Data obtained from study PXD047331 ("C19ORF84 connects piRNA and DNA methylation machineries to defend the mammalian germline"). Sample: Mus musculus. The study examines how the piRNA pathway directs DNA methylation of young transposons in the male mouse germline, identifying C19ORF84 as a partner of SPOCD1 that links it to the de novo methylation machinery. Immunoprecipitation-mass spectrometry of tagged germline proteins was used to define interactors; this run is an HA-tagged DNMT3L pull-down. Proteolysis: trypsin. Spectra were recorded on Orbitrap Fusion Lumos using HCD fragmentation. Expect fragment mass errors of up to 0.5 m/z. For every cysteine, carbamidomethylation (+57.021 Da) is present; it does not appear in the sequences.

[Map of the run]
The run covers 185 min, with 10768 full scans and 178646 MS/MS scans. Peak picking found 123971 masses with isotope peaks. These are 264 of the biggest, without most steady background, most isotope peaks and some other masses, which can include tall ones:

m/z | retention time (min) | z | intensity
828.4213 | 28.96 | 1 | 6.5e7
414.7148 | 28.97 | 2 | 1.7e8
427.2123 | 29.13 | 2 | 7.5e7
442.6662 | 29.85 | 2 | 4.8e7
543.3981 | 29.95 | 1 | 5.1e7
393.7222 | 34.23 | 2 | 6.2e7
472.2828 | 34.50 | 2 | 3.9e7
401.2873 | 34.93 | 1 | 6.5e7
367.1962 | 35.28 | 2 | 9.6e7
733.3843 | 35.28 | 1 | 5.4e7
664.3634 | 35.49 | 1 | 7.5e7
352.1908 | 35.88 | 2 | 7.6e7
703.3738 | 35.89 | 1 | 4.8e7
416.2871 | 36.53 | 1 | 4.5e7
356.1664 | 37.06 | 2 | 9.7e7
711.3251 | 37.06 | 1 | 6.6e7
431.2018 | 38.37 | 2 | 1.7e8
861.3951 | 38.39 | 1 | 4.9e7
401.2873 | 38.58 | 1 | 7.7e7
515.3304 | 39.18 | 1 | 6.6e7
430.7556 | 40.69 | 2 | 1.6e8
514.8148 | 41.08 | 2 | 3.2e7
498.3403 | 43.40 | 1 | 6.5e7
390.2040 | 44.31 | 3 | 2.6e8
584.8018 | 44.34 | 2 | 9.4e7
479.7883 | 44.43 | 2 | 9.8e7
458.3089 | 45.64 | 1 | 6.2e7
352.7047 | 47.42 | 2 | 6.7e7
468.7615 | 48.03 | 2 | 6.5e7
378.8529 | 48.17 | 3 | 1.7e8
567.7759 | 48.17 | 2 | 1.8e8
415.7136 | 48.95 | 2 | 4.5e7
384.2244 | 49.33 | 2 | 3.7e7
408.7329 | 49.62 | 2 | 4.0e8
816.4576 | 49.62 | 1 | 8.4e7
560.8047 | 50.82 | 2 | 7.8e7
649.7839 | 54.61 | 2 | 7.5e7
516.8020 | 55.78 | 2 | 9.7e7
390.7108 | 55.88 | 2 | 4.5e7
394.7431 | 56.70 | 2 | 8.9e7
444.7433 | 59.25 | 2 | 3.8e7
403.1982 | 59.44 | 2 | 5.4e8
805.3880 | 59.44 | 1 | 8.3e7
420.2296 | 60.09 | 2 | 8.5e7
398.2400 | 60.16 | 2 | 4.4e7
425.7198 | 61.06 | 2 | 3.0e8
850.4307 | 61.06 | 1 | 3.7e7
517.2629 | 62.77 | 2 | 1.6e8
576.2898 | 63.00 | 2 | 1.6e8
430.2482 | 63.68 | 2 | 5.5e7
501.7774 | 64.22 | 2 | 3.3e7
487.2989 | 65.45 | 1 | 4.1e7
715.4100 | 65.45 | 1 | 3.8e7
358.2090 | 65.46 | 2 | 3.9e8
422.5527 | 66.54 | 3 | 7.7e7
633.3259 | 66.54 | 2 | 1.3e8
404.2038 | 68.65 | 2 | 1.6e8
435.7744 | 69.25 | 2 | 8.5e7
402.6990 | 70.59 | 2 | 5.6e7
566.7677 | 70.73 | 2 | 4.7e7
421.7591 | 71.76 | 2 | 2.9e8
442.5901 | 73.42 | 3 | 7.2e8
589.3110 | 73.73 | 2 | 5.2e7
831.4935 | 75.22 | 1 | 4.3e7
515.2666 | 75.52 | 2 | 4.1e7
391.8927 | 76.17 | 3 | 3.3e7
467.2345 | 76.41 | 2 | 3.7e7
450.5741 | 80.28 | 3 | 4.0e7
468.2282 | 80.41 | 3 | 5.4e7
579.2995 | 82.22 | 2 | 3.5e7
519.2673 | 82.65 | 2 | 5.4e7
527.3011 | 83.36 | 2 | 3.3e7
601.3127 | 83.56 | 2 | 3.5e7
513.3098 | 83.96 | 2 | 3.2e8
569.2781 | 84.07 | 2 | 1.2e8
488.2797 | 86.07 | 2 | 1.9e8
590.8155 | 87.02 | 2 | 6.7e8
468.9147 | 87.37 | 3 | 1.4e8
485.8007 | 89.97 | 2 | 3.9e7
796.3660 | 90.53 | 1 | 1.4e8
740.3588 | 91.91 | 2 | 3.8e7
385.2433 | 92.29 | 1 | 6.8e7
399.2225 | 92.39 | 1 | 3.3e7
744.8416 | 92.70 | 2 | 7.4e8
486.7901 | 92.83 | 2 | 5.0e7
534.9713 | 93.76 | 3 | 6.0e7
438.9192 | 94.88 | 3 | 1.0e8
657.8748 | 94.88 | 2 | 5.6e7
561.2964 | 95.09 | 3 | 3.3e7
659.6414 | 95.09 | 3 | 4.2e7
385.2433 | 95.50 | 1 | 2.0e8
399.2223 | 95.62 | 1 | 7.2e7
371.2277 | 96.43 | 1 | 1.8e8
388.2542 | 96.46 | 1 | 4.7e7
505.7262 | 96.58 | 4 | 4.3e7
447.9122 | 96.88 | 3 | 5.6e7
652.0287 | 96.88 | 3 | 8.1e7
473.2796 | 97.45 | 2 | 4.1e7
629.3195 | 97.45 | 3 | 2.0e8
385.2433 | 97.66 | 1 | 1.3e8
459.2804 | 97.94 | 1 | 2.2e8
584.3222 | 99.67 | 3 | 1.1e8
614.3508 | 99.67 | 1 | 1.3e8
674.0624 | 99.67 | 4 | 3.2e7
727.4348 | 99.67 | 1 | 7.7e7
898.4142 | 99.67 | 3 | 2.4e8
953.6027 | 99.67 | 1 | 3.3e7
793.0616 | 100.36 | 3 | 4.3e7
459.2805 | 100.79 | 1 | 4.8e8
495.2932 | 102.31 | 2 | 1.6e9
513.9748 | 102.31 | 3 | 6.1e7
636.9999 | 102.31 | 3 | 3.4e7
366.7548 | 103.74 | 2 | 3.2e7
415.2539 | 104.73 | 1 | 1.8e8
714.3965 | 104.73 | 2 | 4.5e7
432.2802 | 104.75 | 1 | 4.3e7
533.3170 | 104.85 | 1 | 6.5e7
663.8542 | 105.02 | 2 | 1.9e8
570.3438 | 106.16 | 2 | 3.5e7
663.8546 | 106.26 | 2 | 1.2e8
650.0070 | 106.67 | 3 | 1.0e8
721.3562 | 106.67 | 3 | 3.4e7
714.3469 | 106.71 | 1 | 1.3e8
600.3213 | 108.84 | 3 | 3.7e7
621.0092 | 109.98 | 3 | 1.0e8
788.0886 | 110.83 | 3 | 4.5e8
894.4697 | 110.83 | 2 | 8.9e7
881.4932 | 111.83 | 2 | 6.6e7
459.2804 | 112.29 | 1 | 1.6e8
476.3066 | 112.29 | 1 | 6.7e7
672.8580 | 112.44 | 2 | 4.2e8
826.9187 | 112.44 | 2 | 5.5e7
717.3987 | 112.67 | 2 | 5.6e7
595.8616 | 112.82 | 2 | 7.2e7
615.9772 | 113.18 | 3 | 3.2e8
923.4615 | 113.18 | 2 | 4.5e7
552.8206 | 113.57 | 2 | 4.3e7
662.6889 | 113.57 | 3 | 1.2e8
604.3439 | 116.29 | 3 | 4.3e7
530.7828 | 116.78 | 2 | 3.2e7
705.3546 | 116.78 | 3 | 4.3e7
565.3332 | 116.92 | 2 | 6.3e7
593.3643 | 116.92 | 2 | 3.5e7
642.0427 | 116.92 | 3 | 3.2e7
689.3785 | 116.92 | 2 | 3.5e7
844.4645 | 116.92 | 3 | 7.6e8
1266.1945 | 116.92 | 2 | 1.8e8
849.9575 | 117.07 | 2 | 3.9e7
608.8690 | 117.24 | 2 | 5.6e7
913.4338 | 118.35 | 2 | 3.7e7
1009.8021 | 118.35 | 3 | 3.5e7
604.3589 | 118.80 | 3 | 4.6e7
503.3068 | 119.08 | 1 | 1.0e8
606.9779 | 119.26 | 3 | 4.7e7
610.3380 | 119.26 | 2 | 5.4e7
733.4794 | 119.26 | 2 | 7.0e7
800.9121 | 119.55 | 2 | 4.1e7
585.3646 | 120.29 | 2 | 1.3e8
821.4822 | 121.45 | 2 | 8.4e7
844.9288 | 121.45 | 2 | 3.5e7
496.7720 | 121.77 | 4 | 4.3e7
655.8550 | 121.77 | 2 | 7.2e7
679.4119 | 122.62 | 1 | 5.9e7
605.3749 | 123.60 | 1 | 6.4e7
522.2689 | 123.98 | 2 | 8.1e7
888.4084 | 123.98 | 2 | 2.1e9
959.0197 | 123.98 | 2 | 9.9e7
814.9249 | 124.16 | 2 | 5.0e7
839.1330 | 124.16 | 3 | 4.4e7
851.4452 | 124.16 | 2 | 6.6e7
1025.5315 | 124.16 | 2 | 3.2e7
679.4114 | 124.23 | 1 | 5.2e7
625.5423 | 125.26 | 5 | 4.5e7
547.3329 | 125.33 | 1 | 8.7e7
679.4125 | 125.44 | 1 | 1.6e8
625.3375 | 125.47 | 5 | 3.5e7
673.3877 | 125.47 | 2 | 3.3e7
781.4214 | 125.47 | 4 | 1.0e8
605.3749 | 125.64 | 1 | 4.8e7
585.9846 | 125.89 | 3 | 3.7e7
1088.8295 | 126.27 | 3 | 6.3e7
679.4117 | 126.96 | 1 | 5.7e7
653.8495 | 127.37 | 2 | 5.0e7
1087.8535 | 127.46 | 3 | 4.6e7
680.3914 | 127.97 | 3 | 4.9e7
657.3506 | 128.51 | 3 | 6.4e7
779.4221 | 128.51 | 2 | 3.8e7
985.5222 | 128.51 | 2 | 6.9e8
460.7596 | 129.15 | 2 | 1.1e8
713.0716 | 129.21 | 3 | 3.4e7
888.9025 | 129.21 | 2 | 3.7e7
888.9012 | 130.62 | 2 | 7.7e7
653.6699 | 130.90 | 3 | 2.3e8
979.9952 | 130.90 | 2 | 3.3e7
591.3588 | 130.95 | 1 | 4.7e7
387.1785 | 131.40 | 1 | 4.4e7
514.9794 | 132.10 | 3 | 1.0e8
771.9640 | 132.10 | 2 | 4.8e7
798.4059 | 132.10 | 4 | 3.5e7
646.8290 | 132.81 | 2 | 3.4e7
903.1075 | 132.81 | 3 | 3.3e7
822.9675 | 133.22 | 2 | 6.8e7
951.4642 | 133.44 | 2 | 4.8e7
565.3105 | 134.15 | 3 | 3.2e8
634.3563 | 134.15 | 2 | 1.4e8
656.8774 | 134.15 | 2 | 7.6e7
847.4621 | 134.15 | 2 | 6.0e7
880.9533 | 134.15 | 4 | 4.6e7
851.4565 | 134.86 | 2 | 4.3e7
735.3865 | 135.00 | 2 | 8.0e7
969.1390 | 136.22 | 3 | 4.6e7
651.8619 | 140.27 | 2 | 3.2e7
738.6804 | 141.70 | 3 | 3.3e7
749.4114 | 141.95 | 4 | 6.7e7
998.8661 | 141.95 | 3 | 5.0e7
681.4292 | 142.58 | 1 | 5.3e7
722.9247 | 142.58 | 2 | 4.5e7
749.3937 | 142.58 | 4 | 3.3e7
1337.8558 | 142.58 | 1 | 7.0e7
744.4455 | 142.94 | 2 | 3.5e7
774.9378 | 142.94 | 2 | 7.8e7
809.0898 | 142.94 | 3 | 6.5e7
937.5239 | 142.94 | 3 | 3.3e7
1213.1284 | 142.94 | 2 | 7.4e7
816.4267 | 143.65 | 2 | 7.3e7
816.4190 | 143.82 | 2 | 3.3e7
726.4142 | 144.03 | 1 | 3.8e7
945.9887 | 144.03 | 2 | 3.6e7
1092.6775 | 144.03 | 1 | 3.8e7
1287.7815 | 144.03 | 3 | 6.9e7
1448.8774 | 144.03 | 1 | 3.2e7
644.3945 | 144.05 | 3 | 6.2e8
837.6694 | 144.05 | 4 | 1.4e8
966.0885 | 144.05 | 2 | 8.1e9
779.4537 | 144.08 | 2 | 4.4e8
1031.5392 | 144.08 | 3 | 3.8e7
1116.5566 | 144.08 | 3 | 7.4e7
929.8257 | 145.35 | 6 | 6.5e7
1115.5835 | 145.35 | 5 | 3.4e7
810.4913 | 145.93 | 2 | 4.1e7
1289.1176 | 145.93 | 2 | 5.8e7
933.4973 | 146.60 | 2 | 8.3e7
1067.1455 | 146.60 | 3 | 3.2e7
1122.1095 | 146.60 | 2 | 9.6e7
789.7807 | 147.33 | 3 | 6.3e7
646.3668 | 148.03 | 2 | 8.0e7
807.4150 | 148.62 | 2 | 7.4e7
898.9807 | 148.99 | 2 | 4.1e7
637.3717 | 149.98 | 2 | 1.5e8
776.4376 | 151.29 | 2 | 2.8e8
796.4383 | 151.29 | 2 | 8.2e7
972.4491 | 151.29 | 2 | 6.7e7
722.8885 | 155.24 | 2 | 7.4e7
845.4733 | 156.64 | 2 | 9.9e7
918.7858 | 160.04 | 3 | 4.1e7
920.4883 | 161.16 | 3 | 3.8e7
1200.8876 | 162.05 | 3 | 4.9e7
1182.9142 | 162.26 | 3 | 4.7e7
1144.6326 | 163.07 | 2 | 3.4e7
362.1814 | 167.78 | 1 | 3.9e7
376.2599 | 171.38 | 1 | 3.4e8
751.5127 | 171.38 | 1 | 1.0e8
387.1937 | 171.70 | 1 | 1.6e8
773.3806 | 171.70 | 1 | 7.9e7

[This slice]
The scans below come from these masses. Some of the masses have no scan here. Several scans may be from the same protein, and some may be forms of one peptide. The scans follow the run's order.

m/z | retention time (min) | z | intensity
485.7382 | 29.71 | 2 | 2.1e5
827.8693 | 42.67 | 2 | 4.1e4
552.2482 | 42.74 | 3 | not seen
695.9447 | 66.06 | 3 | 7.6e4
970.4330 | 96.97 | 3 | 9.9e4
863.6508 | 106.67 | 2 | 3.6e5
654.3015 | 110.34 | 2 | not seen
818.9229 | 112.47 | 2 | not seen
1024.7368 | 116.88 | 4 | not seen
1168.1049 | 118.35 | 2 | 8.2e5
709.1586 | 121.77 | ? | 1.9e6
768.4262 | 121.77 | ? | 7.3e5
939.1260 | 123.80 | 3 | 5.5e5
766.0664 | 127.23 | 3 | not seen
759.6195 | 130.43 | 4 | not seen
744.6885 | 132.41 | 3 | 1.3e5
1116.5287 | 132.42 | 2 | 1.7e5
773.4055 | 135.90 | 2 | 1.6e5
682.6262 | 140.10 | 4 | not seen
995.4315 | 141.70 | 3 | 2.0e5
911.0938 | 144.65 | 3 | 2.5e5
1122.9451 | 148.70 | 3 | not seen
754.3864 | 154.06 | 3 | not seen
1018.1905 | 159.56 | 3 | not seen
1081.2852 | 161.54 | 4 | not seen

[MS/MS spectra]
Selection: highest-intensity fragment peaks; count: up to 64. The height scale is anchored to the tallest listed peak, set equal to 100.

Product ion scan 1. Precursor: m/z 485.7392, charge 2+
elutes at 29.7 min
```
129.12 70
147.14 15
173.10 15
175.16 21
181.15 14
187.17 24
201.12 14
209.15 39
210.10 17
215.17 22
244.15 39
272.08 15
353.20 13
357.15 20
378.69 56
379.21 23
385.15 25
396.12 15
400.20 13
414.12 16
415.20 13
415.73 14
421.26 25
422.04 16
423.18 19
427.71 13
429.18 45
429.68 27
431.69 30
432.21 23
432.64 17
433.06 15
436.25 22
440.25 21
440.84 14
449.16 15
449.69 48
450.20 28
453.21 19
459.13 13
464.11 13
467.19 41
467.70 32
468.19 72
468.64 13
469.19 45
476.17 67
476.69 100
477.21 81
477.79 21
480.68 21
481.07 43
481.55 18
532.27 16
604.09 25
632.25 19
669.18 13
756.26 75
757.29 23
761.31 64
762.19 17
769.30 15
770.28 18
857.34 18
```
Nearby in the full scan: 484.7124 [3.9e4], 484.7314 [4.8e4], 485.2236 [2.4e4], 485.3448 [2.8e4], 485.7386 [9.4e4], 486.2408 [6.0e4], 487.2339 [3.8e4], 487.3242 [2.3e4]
Annotated peaks: {"y1 +R": 175.16, "y6": 669.18, "y7 +S": 756.26, "y7^2": 378.69, "y8 +T": 857.34, "y8^2": 429.18, "b2 +LT": 215.17, "y3-18": 400.20, "a2": 187.17, "prec-18^2": 476.69, "y7 M+1": 757.29}
Candidate: LTSGGHENR
Probability: 0.95

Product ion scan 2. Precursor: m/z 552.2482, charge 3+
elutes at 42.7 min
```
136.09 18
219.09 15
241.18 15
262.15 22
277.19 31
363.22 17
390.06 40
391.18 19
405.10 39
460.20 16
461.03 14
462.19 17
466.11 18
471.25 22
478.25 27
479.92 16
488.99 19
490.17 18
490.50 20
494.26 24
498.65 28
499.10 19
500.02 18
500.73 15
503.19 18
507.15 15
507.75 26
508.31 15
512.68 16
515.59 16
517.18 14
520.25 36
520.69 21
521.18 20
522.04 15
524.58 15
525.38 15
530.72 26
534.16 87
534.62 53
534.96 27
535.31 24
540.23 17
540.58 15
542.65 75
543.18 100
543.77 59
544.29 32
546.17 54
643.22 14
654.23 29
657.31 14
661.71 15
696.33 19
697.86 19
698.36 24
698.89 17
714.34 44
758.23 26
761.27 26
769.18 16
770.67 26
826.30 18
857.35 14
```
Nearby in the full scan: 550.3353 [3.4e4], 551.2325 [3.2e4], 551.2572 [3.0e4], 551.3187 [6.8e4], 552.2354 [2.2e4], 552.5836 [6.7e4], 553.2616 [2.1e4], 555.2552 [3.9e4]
Annotated peaks: {"y2 +SR": 262.15, "y3 +Q": 390.06, "y4^2 +Y": 277.19, "y5 +T": 654.23, "y6 +D": 769.18, "y7 +G": 826.30, "y8^2 +N[Deamidated]": 471.25, "y10^2 +SG": 543.18, "b7": 657.31, "b8 +G": 714.34, "prec-18^3": 546.17, "imm(Y)": 136.09}
Candidate: KPAASDSGN[Deamidated]GDTYQSR
Probability: 0.95

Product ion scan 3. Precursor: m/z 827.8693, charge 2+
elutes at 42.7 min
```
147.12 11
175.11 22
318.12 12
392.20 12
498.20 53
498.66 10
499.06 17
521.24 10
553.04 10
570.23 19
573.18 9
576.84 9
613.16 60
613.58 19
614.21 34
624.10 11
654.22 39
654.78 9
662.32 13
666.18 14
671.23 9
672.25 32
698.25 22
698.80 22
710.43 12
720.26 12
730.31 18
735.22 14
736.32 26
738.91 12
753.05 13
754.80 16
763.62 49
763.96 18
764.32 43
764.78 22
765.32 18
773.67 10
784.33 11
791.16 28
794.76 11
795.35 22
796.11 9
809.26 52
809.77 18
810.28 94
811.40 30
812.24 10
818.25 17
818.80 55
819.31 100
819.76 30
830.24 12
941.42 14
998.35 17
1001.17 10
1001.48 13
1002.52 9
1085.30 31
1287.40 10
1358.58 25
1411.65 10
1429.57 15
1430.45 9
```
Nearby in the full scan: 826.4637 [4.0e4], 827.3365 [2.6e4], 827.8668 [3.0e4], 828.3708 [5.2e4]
Annotated peaks: {"y1 +R": 175.11, "y5": 654.22, "y8 +N[Deamidated]GD": 941.42, "y9 +G": 998.35, "y10 +S": 1085.30, "y12 +SD": 1287.40, "y13 +A": 1358.58, "y14 +A": 1429.57, "y15^2 +P": 763.62, "b6": 570.23, "b11": 1001.48, "y7-17": 809.26, "y4 or b6-17": 553.04, "prec-18^2": 819.31, "b11 M+1": 1002.52, "y14 M+1": 1430.45}
Candidate: KPAASDSGN[Deamidated]GDTYQSR
Probability: 0.90

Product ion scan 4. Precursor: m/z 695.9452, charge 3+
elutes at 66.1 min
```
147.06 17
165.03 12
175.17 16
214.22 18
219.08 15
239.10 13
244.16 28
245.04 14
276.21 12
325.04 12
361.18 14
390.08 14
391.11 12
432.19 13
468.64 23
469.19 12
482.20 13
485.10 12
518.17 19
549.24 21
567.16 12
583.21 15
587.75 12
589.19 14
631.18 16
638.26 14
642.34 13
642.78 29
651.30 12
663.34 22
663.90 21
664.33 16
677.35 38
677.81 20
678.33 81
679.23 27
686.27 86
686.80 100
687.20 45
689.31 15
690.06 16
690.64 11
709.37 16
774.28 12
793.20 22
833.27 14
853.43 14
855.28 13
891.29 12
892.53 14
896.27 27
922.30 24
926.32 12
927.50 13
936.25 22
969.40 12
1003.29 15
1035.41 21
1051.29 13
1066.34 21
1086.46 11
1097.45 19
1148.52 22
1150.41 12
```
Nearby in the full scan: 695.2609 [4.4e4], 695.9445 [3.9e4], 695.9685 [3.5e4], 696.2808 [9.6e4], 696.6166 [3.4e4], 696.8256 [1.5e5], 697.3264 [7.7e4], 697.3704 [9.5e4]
Annotated peaks: {"y1 +K": 147.06, "y2 +P": 244.16, "y5 +SAM[Oxidation]": 549.24, "y6 +E": 678.33, "y7 +D": 793.20, "y8 +E": 922.30, "y9 +E": 1051.29, "y10 +V": 1150.41, "b7": 936.25, "b7^2": 468.64, "b8 +V": 1035.41, "b8^2": 518.17, "b9^2 +E": 583.21, "b10-18^2": 638.26, "prec-18^3": 690.06, "y6 M+1": 679.23}
Candidate: CTFCHTEVEEDESAM[Oxidation]PK
Probability: 0.99

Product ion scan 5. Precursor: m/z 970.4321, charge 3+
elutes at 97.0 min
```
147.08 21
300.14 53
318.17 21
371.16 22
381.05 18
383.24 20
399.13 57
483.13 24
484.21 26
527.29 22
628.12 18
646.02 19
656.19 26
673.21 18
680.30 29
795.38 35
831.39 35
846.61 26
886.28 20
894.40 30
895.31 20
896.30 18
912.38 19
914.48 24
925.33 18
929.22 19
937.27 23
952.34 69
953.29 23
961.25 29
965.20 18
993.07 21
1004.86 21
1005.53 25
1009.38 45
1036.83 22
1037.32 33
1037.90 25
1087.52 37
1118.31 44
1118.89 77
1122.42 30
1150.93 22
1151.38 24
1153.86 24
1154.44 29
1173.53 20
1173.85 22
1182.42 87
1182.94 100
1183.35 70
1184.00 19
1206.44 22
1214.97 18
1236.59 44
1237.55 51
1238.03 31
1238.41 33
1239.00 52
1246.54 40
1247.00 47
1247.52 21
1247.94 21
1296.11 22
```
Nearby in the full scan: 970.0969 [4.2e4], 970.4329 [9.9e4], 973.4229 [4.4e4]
Annotated peaks: {"y5": 680.30, "y6 +D": 795.38, "y7 +V": 894.40, "y8 +D": 1009.38, "y11 +GGI": 1236.59, "y18^2": 1037.32, "y19^2 +Y": 1118.89, "y20^2 +A": 1154.44, "y21^2 +G": 1182.94, "y22^2 +Q": 1247.00, "y22^3": 831.39, "y23^2 +V": 1296.11, "b3 +EST": 318.17, "b7": 673.21, "b23^2": 1239.00, "y21-18^2": 1173.53, "b3-18": 300.14, "b4-18": 399.13, "b5-18": 527.29, "b7-17": 656.19, "y9 or b11-17": 1122.42, "y7 M+1": 895.31}
Candidate: ESTVQGAYSSEEM[Oxidation]KEGGIDVDTFQER selected as M+1
Probability: 0.99

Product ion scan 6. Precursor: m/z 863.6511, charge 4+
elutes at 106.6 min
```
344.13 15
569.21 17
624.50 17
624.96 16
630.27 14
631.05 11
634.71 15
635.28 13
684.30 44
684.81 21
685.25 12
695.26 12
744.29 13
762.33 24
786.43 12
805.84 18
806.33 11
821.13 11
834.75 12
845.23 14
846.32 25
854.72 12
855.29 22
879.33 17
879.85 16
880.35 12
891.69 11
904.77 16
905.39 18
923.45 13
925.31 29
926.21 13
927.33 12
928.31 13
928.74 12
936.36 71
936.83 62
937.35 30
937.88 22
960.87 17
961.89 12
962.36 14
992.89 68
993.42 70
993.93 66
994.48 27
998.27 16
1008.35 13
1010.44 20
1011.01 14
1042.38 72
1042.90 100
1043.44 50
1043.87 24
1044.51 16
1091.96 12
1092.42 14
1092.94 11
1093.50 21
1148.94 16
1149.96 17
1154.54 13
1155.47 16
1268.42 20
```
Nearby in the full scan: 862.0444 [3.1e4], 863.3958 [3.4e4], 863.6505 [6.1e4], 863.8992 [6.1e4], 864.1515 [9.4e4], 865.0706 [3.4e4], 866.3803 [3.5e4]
Annotated peaks: {"y6": 630.27, "y7 +R": 786.43, "y8 +H": 923.45, "y14^2": 805.84, "y15^2 +M[Oxidation]": 879.33, "y16^2 +N": 936.36, "y17^2 +I": 993.42, "y18^2 +V": 1042.90, "y19^2 +V": 1092.42, "b7": 762.33, "b8 +Y": 925.31, "b10 +TQ": 1154.54, "b11 +N": 1268.42, "b12^2 +V": 684.30, "y8-18": 905.39, "b7-18": 744.29, "b9-18": 1008.35, "b8 M+1": 926.21}
Candidate: GPSYEDLYTQNVVINM[Oxidation]DDQDDVHRPSLEGK selected as M+1
Probability: 0.90

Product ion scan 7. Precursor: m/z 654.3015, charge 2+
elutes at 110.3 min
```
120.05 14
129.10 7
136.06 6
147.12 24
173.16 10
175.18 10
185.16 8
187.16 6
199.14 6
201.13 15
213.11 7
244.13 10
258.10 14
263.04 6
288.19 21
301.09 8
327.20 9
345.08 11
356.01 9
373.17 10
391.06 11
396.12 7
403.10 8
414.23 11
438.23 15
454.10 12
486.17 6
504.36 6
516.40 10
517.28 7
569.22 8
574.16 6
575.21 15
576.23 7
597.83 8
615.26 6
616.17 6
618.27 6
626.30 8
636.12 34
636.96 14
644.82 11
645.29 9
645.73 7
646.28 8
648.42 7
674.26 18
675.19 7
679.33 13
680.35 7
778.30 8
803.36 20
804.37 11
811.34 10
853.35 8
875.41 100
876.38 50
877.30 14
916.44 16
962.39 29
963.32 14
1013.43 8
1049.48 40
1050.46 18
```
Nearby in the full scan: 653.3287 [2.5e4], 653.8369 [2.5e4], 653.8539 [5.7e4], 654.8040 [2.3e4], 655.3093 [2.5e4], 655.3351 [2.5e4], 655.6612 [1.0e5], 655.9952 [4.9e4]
Annotated peaks: nothing assigned
Candidate: no confident match

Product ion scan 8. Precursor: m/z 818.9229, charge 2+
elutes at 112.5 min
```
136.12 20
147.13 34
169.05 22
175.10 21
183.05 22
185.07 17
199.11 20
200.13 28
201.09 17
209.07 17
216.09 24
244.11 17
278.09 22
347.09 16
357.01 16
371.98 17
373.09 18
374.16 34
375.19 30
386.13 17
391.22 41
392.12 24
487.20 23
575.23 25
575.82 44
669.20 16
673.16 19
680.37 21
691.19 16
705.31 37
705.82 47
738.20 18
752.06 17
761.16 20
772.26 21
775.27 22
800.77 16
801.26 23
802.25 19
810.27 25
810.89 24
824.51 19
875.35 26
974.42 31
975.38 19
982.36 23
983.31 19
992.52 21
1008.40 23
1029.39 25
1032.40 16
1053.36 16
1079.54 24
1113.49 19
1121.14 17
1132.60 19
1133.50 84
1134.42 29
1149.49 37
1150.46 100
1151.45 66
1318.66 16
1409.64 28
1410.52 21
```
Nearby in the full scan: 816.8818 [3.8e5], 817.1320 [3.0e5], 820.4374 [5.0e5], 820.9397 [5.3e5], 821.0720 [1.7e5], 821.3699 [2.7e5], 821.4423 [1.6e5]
Annotated peaks: {"y1 +K": 147.13, "y10": 1008.40, "y11 +A": 1079.54, "y12 +A": 1150.46, "y12^2": 575.82, "y14 +PA": 1318.66, "b4": 487.20, "y2-17": 244.11, "y3-18": 357.01, "b11-18": 1032.40, "y12 M+1": 1151.45}
Candidate: [Acetyl]-M[Oxidation]EPAAAGPGPLIVNNK
Probability: 0.90

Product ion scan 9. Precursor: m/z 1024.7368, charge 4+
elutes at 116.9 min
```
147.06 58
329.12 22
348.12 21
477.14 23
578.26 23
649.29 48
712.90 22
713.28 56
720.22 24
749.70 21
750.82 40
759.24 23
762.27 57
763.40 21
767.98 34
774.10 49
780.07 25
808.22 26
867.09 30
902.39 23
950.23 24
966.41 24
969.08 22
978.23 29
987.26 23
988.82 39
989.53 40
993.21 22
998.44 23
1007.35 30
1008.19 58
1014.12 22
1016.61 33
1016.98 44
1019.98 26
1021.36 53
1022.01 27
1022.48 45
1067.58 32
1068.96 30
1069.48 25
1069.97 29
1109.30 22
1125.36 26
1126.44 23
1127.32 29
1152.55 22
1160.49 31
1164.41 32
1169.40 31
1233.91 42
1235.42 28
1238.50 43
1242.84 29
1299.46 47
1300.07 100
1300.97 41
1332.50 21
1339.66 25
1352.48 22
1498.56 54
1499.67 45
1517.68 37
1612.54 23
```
Annotated peaks: {"y1 +K": 147.06, "y5": 477.14, "y6 +T": 578.26, "y7 +A": 649.29, "y8 +L": 762.27, "y10 +FI": 1022.48, "y12 +SE": 1238.50, "y14 +PY": 1498.56, "y14^2": 749.70, "b19^2": 988.82, "b20^2 +C": 1068.96, "b20^3": 713.28, "b21^2 +L": 1125.36, "b21^3": 750.82, "b22^2 +S": 1169.40, "b23^2 +F": 1242.84, "b24^2 +N": 1300.07, "y8 M+1": 763.40, "y14 M+1": 1499.67}
Candidate: SNNTSKPSHSVDAHTAEVNCLSFNPYSEFILATGSADK
Probability: 0.90

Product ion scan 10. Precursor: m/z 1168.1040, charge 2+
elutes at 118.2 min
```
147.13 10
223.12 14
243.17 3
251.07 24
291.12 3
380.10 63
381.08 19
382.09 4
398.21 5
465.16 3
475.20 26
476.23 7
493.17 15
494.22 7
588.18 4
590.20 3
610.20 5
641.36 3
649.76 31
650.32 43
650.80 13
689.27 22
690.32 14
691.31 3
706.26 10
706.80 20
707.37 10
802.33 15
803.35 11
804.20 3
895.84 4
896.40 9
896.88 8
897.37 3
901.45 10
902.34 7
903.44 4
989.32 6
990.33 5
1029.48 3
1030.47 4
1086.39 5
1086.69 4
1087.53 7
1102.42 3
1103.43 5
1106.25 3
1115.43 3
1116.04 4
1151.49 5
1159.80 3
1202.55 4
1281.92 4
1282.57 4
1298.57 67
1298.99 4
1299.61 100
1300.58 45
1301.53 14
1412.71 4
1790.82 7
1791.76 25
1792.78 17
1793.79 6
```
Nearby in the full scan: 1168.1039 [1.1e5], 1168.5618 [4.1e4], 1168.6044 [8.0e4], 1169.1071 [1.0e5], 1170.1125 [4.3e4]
Annotated peaks: {"y4": 475.20, "y5 +I": 588.18, "y6 +T": 689.27, "y7 +I": 802.33, "y8 +V": 901.45, "y9 +Q": 1029.48, "y10 +G": 1086.39, "y12 +PD": 1298.57, "y12^2": 650.32, "y13^2 +L": 706.80, "y16 +SYE": 1790.82, "y16^2": 895.84, "a2": 147.13, "a8": 896.40, "y4 M+1": 476.23, "y8 M+1": 902.34}
Candidate: SSLEKSYELPDGQVITIGNER
Probability: 0.90

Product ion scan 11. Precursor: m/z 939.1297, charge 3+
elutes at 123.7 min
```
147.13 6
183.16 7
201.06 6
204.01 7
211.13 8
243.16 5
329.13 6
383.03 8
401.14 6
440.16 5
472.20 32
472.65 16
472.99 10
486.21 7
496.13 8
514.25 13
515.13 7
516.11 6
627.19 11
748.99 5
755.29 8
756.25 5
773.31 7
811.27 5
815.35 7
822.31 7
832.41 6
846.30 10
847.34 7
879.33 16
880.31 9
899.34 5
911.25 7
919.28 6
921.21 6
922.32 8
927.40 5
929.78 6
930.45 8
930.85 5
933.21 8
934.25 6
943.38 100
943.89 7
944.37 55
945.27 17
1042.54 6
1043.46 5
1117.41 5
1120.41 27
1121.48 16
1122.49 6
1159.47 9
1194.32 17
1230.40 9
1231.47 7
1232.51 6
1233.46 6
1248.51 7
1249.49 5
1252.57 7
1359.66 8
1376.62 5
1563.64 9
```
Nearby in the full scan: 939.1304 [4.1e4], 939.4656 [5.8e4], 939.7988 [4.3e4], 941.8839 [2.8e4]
Annotated peaks: {"y1 +K": 147.13, "y8": 846.30, "y9 +P": 943.38, "y9^2": 472.20, "y10 +V": 1042.54, "y12 +PI": 1252.57, "b2 +EA": 201.06, "b5 +EAL": 514.25, "b6 +L": 627.19, "b7 +Q": 755.29, "b11": 1159.47, "b15": 1563.64, "b4-18": 383.03, "b5-18": 496.13, "b15-18^2": 773.31, "a5": 486.21, "prec-18^3": 933.21, "y10 M+1": 1043.46}
Candidate: EAEALLQSM[Oxidation]GLTTDSPIVPPPM[Oxidation]SPSSK
Probability: 0.90

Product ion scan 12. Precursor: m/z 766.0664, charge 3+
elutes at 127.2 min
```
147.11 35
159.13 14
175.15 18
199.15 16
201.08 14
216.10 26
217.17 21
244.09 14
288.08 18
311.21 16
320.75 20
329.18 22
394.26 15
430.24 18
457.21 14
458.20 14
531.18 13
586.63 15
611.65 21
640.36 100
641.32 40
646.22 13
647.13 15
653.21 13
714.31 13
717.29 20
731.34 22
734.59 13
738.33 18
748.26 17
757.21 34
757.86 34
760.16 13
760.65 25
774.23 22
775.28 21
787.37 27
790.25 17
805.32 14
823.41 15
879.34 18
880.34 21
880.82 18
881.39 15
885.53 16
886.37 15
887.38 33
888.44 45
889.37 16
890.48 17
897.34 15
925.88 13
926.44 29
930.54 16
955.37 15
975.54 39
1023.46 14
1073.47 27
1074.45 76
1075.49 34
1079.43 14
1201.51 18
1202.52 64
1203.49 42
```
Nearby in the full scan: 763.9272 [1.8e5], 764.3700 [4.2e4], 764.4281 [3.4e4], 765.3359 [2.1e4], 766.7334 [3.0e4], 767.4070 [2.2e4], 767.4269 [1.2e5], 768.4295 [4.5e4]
Annotated peaks: {"y1 +R": 175.15, "y4 +IAA": 430.24, "y6 +PL": 640.36, "y6^2": 320.75, "y7 +F": 787.37, "y7^2": 394.26, "y8 +T": 888.44, "y9 +S": 975.54, "y10 +V": 1074.45, "y14^2": 790.25, "y16^2 +SL": 890.48, "b3 +TGE": 288.08, "b7": 717.29, "b11^2": 611.65, "y3^2 or b2": 159.13, "prec-18^3": 760.16, "y6 M+1": 641.32, "y8 M+1": 889.37, "y10 M+1": 1075.49}
Candidate: TGETQSLFKDDVSTFPLIAAR
Probability: 0.90

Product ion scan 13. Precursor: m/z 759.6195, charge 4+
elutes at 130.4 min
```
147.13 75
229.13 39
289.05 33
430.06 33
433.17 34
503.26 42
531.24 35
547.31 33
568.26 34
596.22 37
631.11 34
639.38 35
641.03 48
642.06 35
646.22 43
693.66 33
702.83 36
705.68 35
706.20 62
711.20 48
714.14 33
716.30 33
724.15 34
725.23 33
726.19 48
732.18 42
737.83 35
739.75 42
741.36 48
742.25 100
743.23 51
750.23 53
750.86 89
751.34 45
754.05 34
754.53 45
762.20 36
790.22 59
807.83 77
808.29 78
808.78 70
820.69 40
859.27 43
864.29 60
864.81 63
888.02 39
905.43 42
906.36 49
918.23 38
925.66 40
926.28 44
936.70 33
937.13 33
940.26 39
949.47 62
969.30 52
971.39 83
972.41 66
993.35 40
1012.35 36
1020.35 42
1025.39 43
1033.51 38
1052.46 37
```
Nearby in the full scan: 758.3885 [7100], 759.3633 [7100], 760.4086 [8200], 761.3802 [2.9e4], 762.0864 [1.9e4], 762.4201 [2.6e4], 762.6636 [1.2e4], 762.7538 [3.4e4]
Annotated peaks: {"y1 +K": 147.13, "y4 +LDK": 503.26, "y8": 905.43, "y9 +F": 1052.46, "y14^2": 808.29, "y15^2 +L": 864.81, "y17^2 +GL": 949.47, "y18^2 +S": 993.35, "b2 +LD": 229.13}
Candidate: LDTM[Oxidation]DKPAYSGLLGFEDNFSSLDLDKK
Probability: 0.99

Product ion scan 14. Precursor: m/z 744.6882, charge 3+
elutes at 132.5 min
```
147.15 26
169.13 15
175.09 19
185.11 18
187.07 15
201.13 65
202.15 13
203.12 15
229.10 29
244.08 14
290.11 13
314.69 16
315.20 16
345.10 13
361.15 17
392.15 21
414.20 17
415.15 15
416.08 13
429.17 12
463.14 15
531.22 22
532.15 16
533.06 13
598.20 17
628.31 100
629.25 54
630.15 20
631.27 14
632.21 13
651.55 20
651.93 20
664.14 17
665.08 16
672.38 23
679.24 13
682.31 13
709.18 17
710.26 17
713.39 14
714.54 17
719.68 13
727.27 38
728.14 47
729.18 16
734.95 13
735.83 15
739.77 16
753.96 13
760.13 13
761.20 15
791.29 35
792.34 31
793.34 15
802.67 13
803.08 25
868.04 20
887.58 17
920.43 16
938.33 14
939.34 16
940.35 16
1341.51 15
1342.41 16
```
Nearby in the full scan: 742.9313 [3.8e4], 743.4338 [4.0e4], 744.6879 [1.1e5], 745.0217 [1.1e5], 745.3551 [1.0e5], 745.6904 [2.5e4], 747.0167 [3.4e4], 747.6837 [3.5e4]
Annotated peaks: {"y1 +R": 175.09, "y2 +D": 290.11, "y3 +A": 361.15, "y5 +GI": 531.22, "y6 +P": 628.31, "y6^2": 314.69, "y7 +Y": 791.29, "y8 +M[Oxidation]": 938.33, "y13": 1341.51, "y14^2 +L": 728.14, "b2 +DL": 229.10, "b3 +Y": 392.15, "b4 +A": 463.14, "b6 +N[Deamidated]T": 679.24, "b15^2": 803.08, "y8-18": 920.43, "a2": 201.13, "y6 M+1": 629.25, "y13 M+1": 1342.41}
Candidate: DLYAN[Deamidated]TVLSGGTTM[Oxidation]YPGIADR
Probability: 0.90

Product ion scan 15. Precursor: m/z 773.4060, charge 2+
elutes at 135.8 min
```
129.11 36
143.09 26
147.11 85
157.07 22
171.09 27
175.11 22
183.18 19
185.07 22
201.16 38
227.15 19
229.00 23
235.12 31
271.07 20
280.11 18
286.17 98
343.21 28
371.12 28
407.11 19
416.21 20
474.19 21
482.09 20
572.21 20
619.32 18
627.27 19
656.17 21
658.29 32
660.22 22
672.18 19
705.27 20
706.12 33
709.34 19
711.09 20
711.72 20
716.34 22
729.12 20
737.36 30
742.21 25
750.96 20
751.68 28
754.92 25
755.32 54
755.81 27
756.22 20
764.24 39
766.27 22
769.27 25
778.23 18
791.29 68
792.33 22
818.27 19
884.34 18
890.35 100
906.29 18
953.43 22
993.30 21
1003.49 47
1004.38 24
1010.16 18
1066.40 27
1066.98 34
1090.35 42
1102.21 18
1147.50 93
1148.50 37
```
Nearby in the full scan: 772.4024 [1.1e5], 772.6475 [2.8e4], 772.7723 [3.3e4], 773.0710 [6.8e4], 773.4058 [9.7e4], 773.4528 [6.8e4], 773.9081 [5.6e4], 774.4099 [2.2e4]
Annotated peaks: {"y1 +K": 147.11, "y4 +VDL": 474.19, "y7 +DSD": 791.29, "y8 +V": 890.35, "y9 +L": 1003.49, "y10 +S": 1090.35, "y11 +G": 1147.50, "b2 +GI": 171.09, "b3 +D": 286.17, "b7": 656.17, "b8 +V": 755.32, "y1-18": 129.11, "y5-17": 572.21, "y6-18": 658.29, "b8-18": 737.36, "a2": 143.09, "a4": 371.12, "prec-18^2": 764.24, "y7 M+1": 792.33, "y9 M+1": 1004.38, "y11 M+1": 1148.50}
Candidate: GIDLGSLVDSDVDLK
Probability: 0.99

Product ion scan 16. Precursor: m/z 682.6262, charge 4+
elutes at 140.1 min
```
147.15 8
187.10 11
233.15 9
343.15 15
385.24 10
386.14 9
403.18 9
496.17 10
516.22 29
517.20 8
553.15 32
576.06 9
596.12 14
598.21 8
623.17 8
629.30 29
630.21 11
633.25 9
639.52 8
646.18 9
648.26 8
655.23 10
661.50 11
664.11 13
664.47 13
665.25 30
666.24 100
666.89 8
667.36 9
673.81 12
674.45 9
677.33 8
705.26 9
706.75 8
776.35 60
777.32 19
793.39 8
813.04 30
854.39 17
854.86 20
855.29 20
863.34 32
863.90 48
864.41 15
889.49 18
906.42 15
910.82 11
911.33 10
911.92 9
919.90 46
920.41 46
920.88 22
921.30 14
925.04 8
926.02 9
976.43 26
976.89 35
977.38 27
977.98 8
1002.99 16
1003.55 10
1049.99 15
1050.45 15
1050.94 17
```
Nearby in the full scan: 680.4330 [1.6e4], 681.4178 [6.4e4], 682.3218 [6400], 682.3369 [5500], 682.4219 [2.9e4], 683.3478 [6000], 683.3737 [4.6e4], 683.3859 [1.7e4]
Annotated peaks: {"y1 +K": 147.15, "y3 +QQ": 403.18, "y4 +L": 516.22, "y5 +L": 629.30, "y6 +F": 776.35, "y7 +L": 889.49, "y15^2": 925.04, "y17^2 +GV": 1002.99, "b4": 496.17, "b14^2": 813.04, "b15^2 +T": 863.90, "b16^2 +L": 919.90, "b17^2 +L": 976.89, "b18^2 +F": 1049.99, "b15-18^2": 854.39, "y4 M+1": 517.20, "y5 M+1": 630.21, "y6 M+1": 777.32}
Candidate: RLPEVQGVFDRDPDTLLFLLQQK
Probability: 0.99

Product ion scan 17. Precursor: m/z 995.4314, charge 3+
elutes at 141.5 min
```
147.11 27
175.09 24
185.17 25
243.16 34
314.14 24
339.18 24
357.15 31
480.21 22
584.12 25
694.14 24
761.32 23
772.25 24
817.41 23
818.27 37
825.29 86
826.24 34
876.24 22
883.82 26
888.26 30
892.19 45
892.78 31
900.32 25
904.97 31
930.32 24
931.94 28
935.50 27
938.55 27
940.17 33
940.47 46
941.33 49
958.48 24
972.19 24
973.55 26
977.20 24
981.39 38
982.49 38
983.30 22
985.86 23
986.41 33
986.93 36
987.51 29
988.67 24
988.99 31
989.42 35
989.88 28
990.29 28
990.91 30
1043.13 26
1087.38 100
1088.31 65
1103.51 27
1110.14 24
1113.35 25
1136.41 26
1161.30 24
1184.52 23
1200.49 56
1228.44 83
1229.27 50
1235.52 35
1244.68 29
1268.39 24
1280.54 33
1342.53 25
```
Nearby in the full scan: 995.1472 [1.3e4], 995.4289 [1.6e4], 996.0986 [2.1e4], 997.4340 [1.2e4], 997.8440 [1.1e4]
Annotated peaks: {"y1 +R": 175.09, "y4 +GTF": 480.21, "y7 +PM[Oxidation]T": 825.29, "y8 +D": 940.47, "y9 +F": 1087.38, "y10 +L": 1200.49, "y17^2": 986.93, "b3 +CPV": 357.15, "b9": 1113.35, "b10 +D": 1228.44, "b15^2": 892.19, "b3-18 or b5^2": 339.18, "prec-18^3": 989.42, "y7 M+1": 826.24, "y9 M+1": 1088.31, "b10 M+1": 1229.27}
Candidate: CPVCCSTFTDLEANQLFDPM[Oxidation]TGTFR selected as M+1
Probability: 0.85
Other candidates: anything else (confidence 0.15)

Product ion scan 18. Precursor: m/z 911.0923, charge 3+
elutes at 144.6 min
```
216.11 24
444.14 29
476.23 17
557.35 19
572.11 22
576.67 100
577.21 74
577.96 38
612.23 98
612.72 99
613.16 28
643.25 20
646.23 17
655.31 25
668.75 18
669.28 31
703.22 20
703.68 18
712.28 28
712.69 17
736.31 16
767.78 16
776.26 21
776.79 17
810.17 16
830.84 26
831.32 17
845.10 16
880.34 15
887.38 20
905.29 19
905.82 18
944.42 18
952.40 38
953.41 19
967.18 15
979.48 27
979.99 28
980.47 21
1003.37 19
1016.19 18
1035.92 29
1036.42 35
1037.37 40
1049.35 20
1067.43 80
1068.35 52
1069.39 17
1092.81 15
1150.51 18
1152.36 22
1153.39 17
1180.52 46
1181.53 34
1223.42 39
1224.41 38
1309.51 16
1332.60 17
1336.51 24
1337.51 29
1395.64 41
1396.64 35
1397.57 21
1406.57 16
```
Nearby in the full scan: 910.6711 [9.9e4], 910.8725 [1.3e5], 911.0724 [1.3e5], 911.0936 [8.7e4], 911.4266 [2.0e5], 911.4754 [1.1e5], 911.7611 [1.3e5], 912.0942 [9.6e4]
Annotated peaks: {"y4": 476.23, "y6 +LM[Oxidation]": 736.31, "y8 +SE": 952.40, "y9 +D": 1067.43, "y10 +L": 1180.52, "y12 +SQ": 1395.64, "b7": 810.17, "b9 +VQ": 1037.37, "b10 +D": 1152.36, "b10^2": 576.67, "b11 +A": 1223.42, "b11^2": 612.72, "b12 +I": 1336.51, "b12^2": 669.28, "b13^2 +S": 712.28, "b14^2 +Q": 776.26, "y9-18": 1049.35, "b13-17": 1406.57, "b13-18^2": 703.22, "b14-17^2 or b14-18^2": 767.78, "prec-18^3": 905.29, "y8 M+1": 953.41, "y9 M+1": 1068.35, "b10 M+1": 1153.39, "y10 M+1": 1181.53, "y12 M+1": 1396.64}
Candidate: [Gln->pyro-Glu]-QYSHHSSVQDAISQLDSELM[Oxidation]DITK
Probability: 0.90

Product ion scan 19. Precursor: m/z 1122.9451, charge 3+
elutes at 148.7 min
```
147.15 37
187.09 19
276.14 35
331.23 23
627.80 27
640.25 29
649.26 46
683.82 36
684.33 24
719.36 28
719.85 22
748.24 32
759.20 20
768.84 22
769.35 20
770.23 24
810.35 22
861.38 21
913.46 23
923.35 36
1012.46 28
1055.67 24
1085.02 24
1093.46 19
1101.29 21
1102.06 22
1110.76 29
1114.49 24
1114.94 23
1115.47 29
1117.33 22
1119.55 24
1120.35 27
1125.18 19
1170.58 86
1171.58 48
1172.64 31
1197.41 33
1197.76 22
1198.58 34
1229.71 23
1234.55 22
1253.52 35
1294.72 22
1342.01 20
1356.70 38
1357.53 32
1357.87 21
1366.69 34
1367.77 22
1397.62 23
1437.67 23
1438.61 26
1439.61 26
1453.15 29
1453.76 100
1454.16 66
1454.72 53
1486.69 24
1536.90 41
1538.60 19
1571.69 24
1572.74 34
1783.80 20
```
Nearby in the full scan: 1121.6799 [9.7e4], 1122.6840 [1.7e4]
Annotated peaks: {"y3 +GVR": 331.23, "y6 +THA": 640.25, "y8 +AV": 810.35, "y9 +L": 923.35, "y23^2": 1234.55, "y27^2": 1453.76, "b2 +SV": 187.09, "b9": 1012.46, "b20^2": 1102.06, "b29-18^2": 1538.60, "a10": 1055.67, "prec-18^3": 1117.33}
Candidate: SVFKPIVQIAVIESSESLDCQLLAVTHAGVR
Probability: 0.90

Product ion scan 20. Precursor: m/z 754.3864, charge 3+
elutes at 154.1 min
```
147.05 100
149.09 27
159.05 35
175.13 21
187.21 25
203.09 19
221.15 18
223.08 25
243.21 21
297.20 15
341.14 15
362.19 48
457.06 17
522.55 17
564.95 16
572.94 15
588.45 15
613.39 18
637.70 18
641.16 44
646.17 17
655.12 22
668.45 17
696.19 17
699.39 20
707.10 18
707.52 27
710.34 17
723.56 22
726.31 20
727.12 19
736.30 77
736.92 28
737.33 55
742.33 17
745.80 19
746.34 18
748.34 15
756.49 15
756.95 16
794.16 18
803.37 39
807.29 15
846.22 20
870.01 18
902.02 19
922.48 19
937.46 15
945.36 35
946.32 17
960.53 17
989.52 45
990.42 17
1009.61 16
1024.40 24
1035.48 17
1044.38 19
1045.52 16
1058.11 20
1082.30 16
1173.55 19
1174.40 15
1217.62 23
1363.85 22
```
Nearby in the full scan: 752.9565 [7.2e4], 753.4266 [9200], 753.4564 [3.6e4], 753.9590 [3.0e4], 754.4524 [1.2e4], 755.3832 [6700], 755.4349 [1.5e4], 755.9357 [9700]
Annotated peaks: {"y1 +K": 147.05, "y3 +SQ": 362.19, "y5 +LL": 588.45, "y7 +SQ": 803.37, "y8 +W": 989.52, "y10 +EV": 1217.62, "b2 +NQ": 243.21, "b7": 846.22, "b8 +V": 945.36, "b9 +V": 1044.38, "b10 +E": 1173.55, "b18^2": 1058.11, "prec-18^3": 748.34, "imm(W)": 159.05, "b8 M+1": 946.32, "y8 M+1": 990.42, "b10 M+1": 1174.40}
Candidate: NQHFDGFVVEVWSQLLSQK
Probability: 0.99

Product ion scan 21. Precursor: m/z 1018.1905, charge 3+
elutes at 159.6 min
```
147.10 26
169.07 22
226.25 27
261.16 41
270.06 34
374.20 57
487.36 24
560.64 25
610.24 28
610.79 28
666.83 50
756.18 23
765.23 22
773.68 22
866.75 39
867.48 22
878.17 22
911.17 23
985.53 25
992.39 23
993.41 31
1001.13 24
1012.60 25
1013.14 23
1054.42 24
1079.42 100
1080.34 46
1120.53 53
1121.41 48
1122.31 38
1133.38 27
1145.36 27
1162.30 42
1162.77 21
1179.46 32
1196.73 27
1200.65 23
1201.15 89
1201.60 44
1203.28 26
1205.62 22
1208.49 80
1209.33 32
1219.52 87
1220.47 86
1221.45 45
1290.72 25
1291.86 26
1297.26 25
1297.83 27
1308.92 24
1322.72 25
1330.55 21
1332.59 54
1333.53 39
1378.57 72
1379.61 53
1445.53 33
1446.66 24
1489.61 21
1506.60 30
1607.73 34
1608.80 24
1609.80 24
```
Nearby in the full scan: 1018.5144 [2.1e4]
Annotated peaks: {"y1 +K": 147.10, "y2 +N": 261.16, "y3 +L": 374.20, "y4 +I": 487.36, "y8": 992.39, "y9 +S": 1079.42, "y10 +E": 1208.49, "y12 +GL": 1378.57, "y13 +Q": 1506.60, "y14 +T": 1607.73, "b10": 1120.53, "b10^2": 560.64, "b11 +V": 1219.52, "b11^2": 610.24, "b12 +L": 1332.59, "b12^2": 666.83, "b14^2 +LT": 773.68, "b16^2 +QG": 866.75, "b21^2": 1145.36, "y13-17": 1489.61, "y9 M+1": 1080.34, "y10 M+1": 1209.33, "b12 M+1": 1333.53, "y12 M+1": 1379.61, "y14 M+1": 1608.80}
Candidate: KDDLQTNSFAVLLTQGLESNDFEILNK
Probability: 0.99

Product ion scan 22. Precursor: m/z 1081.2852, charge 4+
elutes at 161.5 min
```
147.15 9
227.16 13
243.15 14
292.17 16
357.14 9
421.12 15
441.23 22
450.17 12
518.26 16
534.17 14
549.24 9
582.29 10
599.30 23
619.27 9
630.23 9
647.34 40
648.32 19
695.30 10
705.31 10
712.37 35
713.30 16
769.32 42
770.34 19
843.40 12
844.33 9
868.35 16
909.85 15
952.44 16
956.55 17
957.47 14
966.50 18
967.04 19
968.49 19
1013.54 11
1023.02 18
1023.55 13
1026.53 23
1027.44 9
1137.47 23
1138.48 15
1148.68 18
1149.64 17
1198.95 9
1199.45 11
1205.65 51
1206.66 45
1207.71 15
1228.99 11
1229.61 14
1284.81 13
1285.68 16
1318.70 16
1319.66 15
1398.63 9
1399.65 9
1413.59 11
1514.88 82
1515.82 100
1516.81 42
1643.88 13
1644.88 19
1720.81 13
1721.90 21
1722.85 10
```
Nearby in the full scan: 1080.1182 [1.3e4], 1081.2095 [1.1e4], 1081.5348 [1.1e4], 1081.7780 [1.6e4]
Annotated peaks: {"y3 +QM[Oxidation]R": 450.17, "y4 +V": 549.24, "y6 +GY": 769.32, "y7 +V": 868.35, "y9 +GT": 1026.53, "y13": 1413.59, "b2 +IE": 243.15, "b5 +IEN": 599.30, "b24^2": 1398.63, "y10-18": 1137.47, "b5-17": 582.29, "y5-17 or b6-17": 695.30, "y5 or b6": 712.37, "b8-17 or y8-17": 952.44, "y6 M+1": 770.34, "y9 M+1": 1027.44}
Candidate: IEIENIPCEFVQNFDPHYPIILGGLGNSEGTVGYVQM[Oxidation]R
Probability: 0.90

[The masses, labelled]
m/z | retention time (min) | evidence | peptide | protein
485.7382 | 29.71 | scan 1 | LTSGGHENR | Wdr43
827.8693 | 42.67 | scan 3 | KPAASDSGN[Deamidated]GDTYQSR | Ddx4
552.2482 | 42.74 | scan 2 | KPAASDSGN[Deamidated]GDTYQSR | Ddx4
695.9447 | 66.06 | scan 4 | CTFCHTEVEEDESAM[Oxidation]PK | Gtf2e1
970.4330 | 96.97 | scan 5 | ESTVQGAYSSEEM[Oxidation]KEGGIDVDTFQER selected as M+1 | Gtf2e1
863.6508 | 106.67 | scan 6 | GPSYEDLYTQNVVINM[Oxidation]DDQDDVHRPSLEGK selected as M+1 | Gtf2e1
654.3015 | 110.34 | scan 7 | no label | -
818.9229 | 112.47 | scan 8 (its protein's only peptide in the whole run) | [Acetyl]-M[Oxidation]EPAAAGPGPLIVNNK | Strip1 (rests on one peptide)
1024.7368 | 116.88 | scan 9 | SNNTSKPSHSVDAHTAEVNCLSFNPYSEFILATGSADK | Rbbp4
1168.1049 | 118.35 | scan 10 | SSLEKSYELPDGQVITIGNER | Actg1 (or a close relative)
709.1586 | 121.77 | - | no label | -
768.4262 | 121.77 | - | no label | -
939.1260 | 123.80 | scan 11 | EAEALLQSM[Oxidation]GLTTDSPIVPPPM[Oxidation]SPSSK | Dync1i2
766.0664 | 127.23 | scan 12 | TGETQSLFKDDVSTFPLIAAR | -
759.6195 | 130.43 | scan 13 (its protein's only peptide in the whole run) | LDTM[Oxidation]DKPAYSGLLGFEDNFSSLDLDKK | Ocrl (rests on one peptide)
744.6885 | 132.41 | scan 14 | DLYAN[Deamidated]TVLSGGTTM[Oxidation]YPGIADR | Actg1 (or a close relative)
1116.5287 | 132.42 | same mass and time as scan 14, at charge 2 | DLYAN[Deamidated]TVLSGGTTM[Oxidation]YPGIADR | Actg1 (or a close relative)
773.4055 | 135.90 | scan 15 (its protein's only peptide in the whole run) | GIDLGSLVDSDVDLK | Srebf2 (rests on one peptide)
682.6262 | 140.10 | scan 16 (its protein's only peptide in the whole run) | RLPEVQGVFDRDPDTLLFLLQQK | Nrbf2 (rests on one peptide)
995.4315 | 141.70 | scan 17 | CPVCCSTFTDLEANQLFDPM[Oxidation]TGTFR selected as M+1 | Gtf2e1
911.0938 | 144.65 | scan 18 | [Gln->pyro-Glu]-QYSHHSSVQDAISQLDSELM[Oxidation]DITK | Nup155
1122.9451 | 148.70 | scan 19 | SVFKPIVQIAVIESSESLDCQLLAVTHAGVR | Nup155
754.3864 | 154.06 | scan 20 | NQHFDGFVVEVWSQLLSQK | Chid1
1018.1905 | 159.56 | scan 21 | KDDLQTNSFAVLLTQGLESNDFEILNK | Wdr43
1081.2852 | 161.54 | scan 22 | IEIENIPCEFVQNFDPHYPIILGGLGNSEGTVGYVQM[Oxidation]R | Bms1

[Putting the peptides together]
- Scans 1 and 21: 2 peptides of WD repeat-containing protein 43 (Wdr43, Q6ZQL4). These scans cover residues 120-128 and 452-478 of its 677 residues.
- Scans 4, 5, 6 and 17: 4 peptides of General transcription factor IIE subunit 1 (Gtf2e1, Q9D0D5). These scans cover residues 129-170, 243-272 and 283-308 of its 440 residues.
- Scans 10 and 14: 2 peptides of Actin, cytoplasmic 2 (Actg1, P63260). These scans cover residues 234-254 and 292-312 of its 375 residues. Each could also come from a close relative.
- Scans 18 and 19: 2 peptides of Nuclear pore complex protein Nup155 (Nup155, Q99P88). These scans cover residues 337-367 and 1164-1187 of its 1391 residues.